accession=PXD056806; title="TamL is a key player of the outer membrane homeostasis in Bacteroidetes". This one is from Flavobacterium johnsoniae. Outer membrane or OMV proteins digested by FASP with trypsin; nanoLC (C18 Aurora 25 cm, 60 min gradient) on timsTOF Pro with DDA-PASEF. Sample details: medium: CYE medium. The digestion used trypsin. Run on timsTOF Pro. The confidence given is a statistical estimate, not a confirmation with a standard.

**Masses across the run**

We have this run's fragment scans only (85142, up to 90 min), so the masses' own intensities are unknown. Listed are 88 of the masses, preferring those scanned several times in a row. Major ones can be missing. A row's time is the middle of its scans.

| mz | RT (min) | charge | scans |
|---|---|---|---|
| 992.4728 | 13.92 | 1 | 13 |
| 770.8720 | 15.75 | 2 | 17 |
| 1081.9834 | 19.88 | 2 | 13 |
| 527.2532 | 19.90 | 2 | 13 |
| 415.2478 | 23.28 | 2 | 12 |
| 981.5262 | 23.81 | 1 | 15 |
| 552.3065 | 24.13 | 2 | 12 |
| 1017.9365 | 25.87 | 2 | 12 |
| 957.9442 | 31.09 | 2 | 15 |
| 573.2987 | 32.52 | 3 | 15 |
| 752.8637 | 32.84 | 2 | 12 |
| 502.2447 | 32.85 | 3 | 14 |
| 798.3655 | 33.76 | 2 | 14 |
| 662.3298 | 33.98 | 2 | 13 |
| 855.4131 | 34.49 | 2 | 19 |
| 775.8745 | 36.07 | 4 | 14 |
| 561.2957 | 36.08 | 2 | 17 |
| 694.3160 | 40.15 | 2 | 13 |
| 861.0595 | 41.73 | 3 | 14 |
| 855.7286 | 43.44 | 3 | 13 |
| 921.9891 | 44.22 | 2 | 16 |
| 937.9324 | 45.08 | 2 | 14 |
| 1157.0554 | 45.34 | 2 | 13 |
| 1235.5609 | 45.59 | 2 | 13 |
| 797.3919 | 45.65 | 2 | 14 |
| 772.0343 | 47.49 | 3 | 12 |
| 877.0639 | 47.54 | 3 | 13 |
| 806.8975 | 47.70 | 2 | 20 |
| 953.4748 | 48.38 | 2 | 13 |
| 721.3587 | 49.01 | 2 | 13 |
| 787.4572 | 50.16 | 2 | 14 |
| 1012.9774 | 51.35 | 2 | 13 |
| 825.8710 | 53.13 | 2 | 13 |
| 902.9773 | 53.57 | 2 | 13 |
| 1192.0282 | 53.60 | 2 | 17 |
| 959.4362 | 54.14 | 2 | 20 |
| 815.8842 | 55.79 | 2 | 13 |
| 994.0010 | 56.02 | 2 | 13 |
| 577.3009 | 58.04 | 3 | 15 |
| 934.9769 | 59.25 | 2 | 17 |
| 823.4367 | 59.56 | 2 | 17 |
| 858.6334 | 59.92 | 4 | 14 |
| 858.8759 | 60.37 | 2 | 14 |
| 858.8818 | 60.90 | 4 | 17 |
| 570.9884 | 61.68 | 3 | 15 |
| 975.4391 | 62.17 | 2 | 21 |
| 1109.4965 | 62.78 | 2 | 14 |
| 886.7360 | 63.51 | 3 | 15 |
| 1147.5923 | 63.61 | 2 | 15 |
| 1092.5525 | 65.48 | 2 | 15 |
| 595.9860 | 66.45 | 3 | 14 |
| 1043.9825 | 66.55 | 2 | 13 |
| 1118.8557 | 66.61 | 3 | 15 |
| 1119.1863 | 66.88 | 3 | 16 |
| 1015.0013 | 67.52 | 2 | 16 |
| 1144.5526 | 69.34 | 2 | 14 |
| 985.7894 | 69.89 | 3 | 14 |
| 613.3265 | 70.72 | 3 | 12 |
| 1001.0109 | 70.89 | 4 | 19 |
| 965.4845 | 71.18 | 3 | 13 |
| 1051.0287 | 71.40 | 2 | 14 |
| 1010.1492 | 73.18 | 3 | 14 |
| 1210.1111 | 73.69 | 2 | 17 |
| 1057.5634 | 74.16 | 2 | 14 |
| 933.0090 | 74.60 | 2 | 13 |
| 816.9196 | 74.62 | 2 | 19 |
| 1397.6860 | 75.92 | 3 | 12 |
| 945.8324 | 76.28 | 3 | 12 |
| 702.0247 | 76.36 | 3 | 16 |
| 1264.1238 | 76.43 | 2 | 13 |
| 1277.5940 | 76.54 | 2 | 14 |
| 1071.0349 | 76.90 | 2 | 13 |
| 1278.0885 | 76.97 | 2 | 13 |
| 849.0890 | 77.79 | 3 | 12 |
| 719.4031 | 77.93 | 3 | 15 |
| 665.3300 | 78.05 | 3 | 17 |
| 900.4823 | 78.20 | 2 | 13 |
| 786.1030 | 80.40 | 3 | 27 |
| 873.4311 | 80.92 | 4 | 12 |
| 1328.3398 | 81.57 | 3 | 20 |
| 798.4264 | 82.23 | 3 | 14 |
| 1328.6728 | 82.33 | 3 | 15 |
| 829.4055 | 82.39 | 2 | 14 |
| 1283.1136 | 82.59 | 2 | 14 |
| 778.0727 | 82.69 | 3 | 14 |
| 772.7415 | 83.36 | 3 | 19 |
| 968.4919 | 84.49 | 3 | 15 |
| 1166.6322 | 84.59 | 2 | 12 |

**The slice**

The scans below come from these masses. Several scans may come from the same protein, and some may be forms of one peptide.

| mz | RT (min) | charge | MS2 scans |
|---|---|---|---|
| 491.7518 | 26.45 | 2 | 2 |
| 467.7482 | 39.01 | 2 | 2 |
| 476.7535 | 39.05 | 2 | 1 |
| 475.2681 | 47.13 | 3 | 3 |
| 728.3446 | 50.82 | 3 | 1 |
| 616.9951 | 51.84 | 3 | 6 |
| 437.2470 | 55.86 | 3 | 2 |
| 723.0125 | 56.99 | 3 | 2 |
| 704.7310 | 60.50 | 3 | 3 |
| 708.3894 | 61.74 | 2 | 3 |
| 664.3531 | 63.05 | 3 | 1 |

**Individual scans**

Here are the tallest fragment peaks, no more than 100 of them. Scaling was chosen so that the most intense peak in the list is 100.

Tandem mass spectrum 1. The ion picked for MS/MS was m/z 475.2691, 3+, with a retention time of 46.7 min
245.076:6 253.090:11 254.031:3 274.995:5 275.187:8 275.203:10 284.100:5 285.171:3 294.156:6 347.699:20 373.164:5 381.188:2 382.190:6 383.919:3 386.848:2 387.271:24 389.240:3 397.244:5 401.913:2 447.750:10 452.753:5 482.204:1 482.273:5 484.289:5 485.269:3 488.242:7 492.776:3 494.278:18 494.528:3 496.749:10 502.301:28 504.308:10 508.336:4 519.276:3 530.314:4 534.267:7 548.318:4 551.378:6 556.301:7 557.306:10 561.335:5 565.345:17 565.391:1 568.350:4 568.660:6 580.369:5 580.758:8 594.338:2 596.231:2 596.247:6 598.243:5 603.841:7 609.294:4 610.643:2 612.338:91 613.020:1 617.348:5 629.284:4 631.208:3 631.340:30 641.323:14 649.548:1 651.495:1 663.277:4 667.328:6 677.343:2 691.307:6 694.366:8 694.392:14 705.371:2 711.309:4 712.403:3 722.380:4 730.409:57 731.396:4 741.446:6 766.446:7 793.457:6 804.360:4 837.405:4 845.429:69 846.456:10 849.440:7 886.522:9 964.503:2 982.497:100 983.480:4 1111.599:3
Marked peaks: 387.271: y3 +LVR, 502.301: y4 +D, 631.340: y5 +E, 730.409: y6 +V, 845.429: y7 +D, 982.497: y8 +H, 612.338: y10^2 +LK, 694.392: b6, 347.699: b6^2, 793.457: b7 +V, 519.276: b9^2 +ED, 484.289: y4-18, 485.269: y4-17, 712.403: y6-18, 452.753: b8-18^2, 245.076: internal ED, 381.188: internal KHD
Possible sequences:
#1 SILKHDVEDLVR - 99%

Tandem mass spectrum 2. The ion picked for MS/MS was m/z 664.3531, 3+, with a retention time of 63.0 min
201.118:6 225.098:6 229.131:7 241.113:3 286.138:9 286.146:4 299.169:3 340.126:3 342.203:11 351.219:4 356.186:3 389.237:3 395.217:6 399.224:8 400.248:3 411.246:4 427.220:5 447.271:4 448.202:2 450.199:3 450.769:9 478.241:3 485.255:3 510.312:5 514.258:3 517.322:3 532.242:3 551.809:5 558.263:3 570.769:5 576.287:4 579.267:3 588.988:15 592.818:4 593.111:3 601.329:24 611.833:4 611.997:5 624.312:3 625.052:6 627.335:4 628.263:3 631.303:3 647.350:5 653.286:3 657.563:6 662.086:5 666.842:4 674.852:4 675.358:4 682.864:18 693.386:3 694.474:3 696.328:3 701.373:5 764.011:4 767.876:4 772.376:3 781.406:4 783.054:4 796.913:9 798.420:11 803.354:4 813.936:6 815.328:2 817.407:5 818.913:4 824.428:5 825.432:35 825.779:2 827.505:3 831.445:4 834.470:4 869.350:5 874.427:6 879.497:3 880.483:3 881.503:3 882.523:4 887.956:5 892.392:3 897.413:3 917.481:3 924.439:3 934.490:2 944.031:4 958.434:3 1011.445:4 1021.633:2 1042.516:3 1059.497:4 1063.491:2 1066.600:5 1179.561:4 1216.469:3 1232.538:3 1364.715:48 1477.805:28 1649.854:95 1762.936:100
Marked peaks: 450.769: y7^2, 601.329: y10^2 +TAE, 1364.715: y11 +Y, 682.864: y11^2, 1477.805: y12 +I, 796.913: y13^2 +D, 1649.854: y14 +G, 825.432: y14^2, 1762.936: y15 +I, 342.203: b3 +DII, 399.224: b4 +G, 627.335: b6 +DI, 411.246: y3-17, 510.312: y4-17, 592.818: y10-17^2, 286.138: internal IGD
Possible sequences:
#1 DIIGDIYTAEVHHVRPR - 90%

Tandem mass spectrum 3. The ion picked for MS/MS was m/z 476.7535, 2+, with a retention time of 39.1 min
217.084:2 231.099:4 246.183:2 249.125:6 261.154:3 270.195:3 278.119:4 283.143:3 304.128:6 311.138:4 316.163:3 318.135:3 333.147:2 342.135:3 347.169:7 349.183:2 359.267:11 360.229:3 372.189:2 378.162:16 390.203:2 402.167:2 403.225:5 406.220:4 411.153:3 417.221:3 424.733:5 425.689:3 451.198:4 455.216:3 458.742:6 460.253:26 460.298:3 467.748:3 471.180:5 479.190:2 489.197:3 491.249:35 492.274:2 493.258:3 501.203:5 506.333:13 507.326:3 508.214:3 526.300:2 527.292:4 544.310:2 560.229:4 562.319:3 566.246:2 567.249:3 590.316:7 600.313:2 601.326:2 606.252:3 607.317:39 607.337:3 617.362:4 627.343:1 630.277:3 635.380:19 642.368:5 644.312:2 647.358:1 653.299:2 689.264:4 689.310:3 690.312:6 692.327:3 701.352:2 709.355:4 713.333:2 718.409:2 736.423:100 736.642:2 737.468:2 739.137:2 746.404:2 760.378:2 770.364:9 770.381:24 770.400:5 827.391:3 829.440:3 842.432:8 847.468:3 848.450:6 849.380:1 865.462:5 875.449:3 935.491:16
Marked peaks: 246.183: y2 +VK, 359.267: y3 +L, 506.333: y4 +F, 635.380: y5 +E, 736.423: y6 +T, 865.462: y7 +E, 217.084: b2 +SE, 318.135: b3 +T, 617.362: y5-18, 718.409: y6-18, 847.468: y7-18, 848.450: y7-17, 424.733: y7-17^2, 689.310: b6-18, 467.748: precursor-18^2, 360.229: internal FLV, 390.203: internal EFL
Possible sequences:
#1 SETEFLVK - 99%

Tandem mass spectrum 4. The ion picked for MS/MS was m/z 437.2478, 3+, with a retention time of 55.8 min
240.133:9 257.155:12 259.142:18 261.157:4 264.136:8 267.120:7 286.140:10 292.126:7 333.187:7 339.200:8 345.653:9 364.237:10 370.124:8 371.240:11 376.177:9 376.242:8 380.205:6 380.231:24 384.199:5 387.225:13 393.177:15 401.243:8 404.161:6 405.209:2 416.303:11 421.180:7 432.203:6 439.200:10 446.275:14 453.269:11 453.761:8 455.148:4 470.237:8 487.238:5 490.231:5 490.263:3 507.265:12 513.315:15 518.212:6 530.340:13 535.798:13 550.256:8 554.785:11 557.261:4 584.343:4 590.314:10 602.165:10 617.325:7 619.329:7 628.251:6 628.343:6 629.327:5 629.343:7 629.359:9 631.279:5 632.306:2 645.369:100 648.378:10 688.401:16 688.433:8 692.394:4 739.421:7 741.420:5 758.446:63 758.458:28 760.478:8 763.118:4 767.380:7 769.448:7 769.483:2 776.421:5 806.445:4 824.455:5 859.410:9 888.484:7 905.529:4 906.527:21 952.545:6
Marked peaks: 416.303: y3 +LKR, 530.340: y4 +N, 645.369: y5 +D, 758.446: y6 +L, 905.529: y7 +F, 453.269: y7^2, 405.209: b3 +IQY, 513.315: y4-17, 628.343: y5-17, 741.420: y6-17, 888.484: y7-17, 590.314: y9-17^2, 439.200: internal QYF, 490.231: internal FLDN
Possible sequences:
#1 IQYFLDNLKR - 99%

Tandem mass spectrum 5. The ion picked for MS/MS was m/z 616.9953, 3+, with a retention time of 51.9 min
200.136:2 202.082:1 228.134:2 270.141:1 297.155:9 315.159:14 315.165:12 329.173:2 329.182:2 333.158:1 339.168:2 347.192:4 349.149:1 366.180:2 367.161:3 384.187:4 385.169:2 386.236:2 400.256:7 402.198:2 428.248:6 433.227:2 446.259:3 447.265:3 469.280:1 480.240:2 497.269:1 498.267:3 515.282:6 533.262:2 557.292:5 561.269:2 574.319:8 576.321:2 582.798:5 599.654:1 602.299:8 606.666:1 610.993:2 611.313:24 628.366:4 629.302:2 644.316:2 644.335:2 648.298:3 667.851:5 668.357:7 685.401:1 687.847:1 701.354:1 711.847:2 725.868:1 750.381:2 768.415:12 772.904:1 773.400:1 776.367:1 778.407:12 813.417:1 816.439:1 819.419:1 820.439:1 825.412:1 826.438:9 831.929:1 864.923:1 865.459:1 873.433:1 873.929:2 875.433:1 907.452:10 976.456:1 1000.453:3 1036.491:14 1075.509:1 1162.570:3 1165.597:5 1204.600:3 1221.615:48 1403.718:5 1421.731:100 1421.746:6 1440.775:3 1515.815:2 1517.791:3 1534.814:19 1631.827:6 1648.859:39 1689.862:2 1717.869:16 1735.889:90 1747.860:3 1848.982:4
Marked peaks: 347.192: y3 +EAK, 446.259: y4 +V, 574.319: y5 +Q, 778.407: y7 +GF, 907.452: y8 +E, 1036.491: y9 +E, 582.798: y10^2 +K, 1221.615: y11 +G, 611.313: y11^2, 667.851: y12^2 +I, 1421.731: y13 +S, 1534.814: y14 +I, 1648.859: y15 +N, 1735.889: y16 +S, 315.165: b3 +ISN, 428.248: b4 +I, 515.282: b5 +S, 628.366: b6 +I, 1403.718: b13, 1631.827: b15 +VE, 329.182: y3-18, 557.292: y5-17, 602.299: y11-18^2, 1517.791: y14-17, 1717.869: y16-18, 297.155: b3-18, 497.269: b5-18, 668.357: b7-17, 400.256: a4, 610.993: precursor-18^3, 1848.982: precursor, 202.082: internal SN, 228.134: internal NI, 333.158: internal GFQ, 402.198: internal SNIS
Possible sequences:
#1 ISNISIGKEEGFQVEAK - 99%

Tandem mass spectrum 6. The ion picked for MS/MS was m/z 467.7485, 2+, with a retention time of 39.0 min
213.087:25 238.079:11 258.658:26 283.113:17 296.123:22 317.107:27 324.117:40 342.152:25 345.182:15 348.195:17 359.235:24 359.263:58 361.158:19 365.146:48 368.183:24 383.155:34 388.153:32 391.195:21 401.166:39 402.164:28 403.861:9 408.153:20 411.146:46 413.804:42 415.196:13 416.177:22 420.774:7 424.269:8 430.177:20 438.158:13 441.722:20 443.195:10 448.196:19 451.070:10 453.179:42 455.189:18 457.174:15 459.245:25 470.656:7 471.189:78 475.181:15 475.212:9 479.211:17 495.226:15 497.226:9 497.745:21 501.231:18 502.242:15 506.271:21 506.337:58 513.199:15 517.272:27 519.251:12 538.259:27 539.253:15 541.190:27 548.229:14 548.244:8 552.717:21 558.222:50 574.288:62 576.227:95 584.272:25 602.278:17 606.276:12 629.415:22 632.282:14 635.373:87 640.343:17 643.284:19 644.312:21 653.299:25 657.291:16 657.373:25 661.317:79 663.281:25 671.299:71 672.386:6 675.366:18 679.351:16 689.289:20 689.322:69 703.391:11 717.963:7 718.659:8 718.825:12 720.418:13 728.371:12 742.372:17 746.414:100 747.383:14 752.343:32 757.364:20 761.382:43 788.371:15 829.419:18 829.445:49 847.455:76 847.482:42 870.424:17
Relative to scan 3, the neutral mass is about 18.01 Da lighter. The peaks in common include that scan's y3, y4 and y5. Moved by the same mass: scan 3's y7 to 847.455.
Marked peaks: 359.263: y3 +LVK, 506.337: y4 +F, 635.373: y5 +E, 847.455: y7 +ET[Dehydrated], 576.227: b5, 689.322: b6 +L, 788.371: b7 +V, 829.445: y7-18, 411.146: b4-18, 558.222: b5-18, 671.299: b6-18, 548.229: a5, 661.317: a6
Possible sequences:
#1 SET[Dehydrated]EFLVK - 55%
#2 SE[Dehydrated]TEFLVK - 25%
#3 S[Dehydrated]ETEFLVK - 10%
Too few site-determining ions to place the modification firmly.

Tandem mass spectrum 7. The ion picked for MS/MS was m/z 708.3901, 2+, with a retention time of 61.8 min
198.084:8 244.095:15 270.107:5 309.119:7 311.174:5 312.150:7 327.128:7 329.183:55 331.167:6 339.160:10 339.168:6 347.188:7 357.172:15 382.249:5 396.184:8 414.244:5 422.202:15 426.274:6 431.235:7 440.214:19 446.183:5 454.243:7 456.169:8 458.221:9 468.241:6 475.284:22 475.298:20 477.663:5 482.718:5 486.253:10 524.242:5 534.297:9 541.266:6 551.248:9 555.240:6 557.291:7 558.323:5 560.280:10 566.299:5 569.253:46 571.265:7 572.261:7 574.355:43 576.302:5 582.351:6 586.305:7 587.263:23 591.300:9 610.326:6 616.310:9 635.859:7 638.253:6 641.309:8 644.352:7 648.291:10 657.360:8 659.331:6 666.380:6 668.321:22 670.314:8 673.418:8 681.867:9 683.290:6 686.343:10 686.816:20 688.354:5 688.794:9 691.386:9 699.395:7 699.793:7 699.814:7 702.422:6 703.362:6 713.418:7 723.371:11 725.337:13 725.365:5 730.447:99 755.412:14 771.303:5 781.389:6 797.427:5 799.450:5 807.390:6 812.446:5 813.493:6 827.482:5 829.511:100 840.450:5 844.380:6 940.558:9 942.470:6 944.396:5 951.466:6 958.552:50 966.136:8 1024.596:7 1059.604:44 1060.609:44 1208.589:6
Marked peaks: 475.284: y4, 574.355: y5 +V, 673.418: y6 +V, 730.447: y7 +G, 829.511: y8 +V, 958.552: y9 +E, 1059.604: y10 +T, 244.095: b3 +EGG, 357.172: b4 +L, 458.221: b5 +T, 587.263: b6 +E, 686.343: b7 +V, 713.418: y7-17, 940.558: y9-18, 339.168: b4-18, 440.214: b5-18, 569.253: b6-18, 668.321: b7-18, 725.337: b8-18, 329.183: a4, 699.395: precursor-18^2, 1060.609: y10 M+1
Possible sequences:
#1 EGGLTEVGVVNLTK - 99%

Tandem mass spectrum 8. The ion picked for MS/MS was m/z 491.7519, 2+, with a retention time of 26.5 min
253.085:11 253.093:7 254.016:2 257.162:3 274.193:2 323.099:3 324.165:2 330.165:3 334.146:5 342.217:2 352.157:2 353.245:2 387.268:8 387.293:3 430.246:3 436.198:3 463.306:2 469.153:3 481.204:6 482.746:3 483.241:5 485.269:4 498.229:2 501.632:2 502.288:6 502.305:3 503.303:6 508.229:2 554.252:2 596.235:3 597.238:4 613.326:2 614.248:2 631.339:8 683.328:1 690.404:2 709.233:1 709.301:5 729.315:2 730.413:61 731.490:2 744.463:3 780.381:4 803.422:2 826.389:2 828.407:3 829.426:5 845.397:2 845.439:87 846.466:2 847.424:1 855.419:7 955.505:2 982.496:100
Against scan 1, the neutral mass is about 441.30 Da lighter. Shared peaks include that scan's y3, y4, y5, y6 and y7. Moved by the same mass: scan 1's b6 to 253.093 (b2 here), b7 to 352.157 (b3 here).
Marked peaks: 274.193: y2 +VR, 387.268: y3 +L, 502.305: y4 +D, 631.339: y5 +E, 730.413: y6 +V, 845.439: y7 +D, 253.093: b2 +HD, 352.157: b3 +V, 481.204: b4 +E, 596.235: b5 +D, 257.162: y2-17, 485.269: y4-17, 613.326: y5-18, 828.407: y7-17, 334.146: b3-18, 324.165: a3, 482.746: precursor-18^2, 483.241: precursor-17^2, 982.496: precursor
Possible sequences:
#1 HDVEDLVR - 99%

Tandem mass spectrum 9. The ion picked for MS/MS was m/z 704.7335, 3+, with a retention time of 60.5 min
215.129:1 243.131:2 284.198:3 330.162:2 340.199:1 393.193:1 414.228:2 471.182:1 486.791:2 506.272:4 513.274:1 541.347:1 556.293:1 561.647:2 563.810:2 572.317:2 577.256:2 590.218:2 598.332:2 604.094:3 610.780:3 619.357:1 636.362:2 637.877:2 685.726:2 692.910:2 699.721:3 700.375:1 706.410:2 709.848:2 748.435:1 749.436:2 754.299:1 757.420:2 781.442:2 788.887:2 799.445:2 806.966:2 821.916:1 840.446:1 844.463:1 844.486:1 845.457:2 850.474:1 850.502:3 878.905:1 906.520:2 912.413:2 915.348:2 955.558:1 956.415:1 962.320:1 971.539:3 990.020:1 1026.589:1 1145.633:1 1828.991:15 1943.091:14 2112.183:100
Marked peaks: 393.193: y3 +MSR, 506.272: y4 +I, 619.357: y5 +I, 844.463: y7 +PQ, 486.791: y8^2 +K, 572.317: y10^2 +GN, 636.362: y11^2 +K, 692.910: y12^2 +L, 757.420: y13^2 +E, 806.966: y14^2 +V, 850.474: y15^2 +S, 1828.991: y16 +E, 971.539: y17^2 +I, 685.726: y18^3 +I, 284.198: b3 +GII, 1026.589: b10, 414.228: y7-17^2, 955.558: y8-17, 563.810: y10-17^2, 748.435: y13-18^2, 2112.183: precursor, 330.162: internal IES, 340.199: internal NKP
Possible sequences:
#1 GIIESVELKGNKPQIIMSR - 99%

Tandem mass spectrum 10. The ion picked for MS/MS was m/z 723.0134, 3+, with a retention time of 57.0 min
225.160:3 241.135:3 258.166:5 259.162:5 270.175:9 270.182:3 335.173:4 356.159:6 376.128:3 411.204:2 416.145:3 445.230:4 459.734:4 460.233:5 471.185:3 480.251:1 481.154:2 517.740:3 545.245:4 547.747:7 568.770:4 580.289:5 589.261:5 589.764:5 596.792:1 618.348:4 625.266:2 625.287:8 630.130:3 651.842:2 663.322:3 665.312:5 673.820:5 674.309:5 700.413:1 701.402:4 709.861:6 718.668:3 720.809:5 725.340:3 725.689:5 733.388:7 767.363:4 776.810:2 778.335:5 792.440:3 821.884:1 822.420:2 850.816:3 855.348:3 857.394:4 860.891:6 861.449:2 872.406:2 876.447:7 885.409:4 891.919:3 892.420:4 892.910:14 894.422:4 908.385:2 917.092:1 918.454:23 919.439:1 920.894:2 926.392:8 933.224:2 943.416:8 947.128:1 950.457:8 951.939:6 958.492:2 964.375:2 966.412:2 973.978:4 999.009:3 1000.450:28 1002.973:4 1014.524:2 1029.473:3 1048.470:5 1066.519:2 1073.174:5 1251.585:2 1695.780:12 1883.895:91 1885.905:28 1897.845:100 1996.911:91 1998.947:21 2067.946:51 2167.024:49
Marked peaks: 335.173: y3 +GMK, 665.312: y6 +AC[Carbamidomethyl]V, 411.204: y8^2 +VG, 918.454: y9 +P, 459.734: y9^2, 651.842: y12^2 +RID, 1695.780: y15 +YDD, 891.919: y16^2 +S, 1897.845: y17 +D, 1996.911: y18 +V, 2067.946: y19 +A, 270.182: b3 +VAV, 625.287: b11^2, 673.820: b12^2 +P, 2167.024: precursor, 481.154: internal DSYD, 460.233: y9^2 M+1, 892.420: y16^2 M+1
Possible sequences:
#1 VAVDSYDDRIDPVGAC[Carbamidomethyl]VGMK - 99%

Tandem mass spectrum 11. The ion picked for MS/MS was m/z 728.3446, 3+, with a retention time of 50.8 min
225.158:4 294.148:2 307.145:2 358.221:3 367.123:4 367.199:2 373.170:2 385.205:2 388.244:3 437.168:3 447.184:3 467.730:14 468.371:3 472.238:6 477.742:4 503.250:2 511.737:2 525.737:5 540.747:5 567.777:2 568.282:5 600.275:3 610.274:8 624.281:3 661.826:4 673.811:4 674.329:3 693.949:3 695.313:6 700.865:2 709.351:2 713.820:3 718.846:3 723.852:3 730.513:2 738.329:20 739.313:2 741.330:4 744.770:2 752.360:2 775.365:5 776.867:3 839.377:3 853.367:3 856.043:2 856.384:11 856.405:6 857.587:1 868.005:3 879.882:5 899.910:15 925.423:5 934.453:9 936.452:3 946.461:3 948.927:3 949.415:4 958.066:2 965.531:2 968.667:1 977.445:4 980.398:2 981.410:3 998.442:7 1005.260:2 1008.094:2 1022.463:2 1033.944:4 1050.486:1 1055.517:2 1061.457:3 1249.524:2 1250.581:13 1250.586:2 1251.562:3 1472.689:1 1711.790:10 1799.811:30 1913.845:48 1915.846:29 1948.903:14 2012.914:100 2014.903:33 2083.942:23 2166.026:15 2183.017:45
Compared with scan 10, the neutral mass is about 15.99 Da heavier. Recurring here: that scan's b12^2. Shifted by that mass, divided by the ion's charge: that scan's y9 to 934.453, y9^2 to 467.730, y15 to 1711.790, y16^2 to 899.910, y17 to 1913.845.
Marked peaks: 294.148: y2 +M[Oxidation]K, 610.274: y5 +C[Carbamidomethyl]VG, 738.329: y7 +GA, 934.453: y9 +PV, 467.730: y9^2, 1711.790: y15, 856.384: y15^2, 899.910: y16^2 +S, 1913.845: y17 +D, 2012.914: y18 +V, 2083.942: y19 +A, 385.205: b4, 472.238: b5 +S, 567.777: b10^2, 673.811: b12^2 +DP, 674.329: y7-64, 1948.903: y18-64, 998.442: y18-17^2, 367.199: b4-18, 2183.017: precursor, 373.170: internal AVDS
Possible sequences:
#1 VAVDSYDDRIDPVGAC[Carbamidomethyl]VGM[Oxidation]K - 99%

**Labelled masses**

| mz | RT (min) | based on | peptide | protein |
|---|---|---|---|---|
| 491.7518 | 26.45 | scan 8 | HDVEDLVR | nusA |
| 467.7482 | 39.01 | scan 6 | SET[Dehydrated]EFLVK (site uncertain) | Hypothetical lipoprotein (A5FEE3) |
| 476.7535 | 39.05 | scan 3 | SETEFLVK | Hypothetical lipoprotein (A5FEE3) |
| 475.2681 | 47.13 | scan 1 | SILKHDVEDLVR | nusA |
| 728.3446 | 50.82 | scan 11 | VAVDSYDDRIDPVGAC[Carbamidomethyl]VGM[Oxidation]K | nusA |
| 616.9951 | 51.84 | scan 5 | ISNISIGKEEGFQVEAK | Hypothetical lipoprotein (A5FEE3) |
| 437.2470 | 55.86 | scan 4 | IQYFLDNLKR | Transcriptional regulator, Crp/Fnr family (A0A1M5TSP6) |
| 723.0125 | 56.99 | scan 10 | VAVDSYDDRIDPVGAC[Carbamidomethyl]VGMK | nusA |
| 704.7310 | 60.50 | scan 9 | GIIESVELKGNKPQIIMSR | nusA |
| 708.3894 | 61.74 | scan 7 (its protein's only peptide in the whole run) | EGGLTEVGVVNLTK | histidine kinase (A0A1M5TC07) (rests on one peptide) |
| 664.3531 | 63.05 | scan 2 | DIIGDIYTAEVHHVRPR | nusA |

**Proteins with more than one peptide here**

- Scans 1, 2, 8, 9, 10 and 11: 5 peptides of Transcription termination/antitermination protein NusA (nusA, A0A1M5G7I2). These scans cover residues 135-151, 184-202, 239-258 and 384-395 of its 417 residues.
- Scans 3, 5 and 6: 2 peptides of Hypothetical lipoprotein (Fjoh_3417, A5FEE3). These scans cover residues 75-91 and 126-133 of its 138 residues.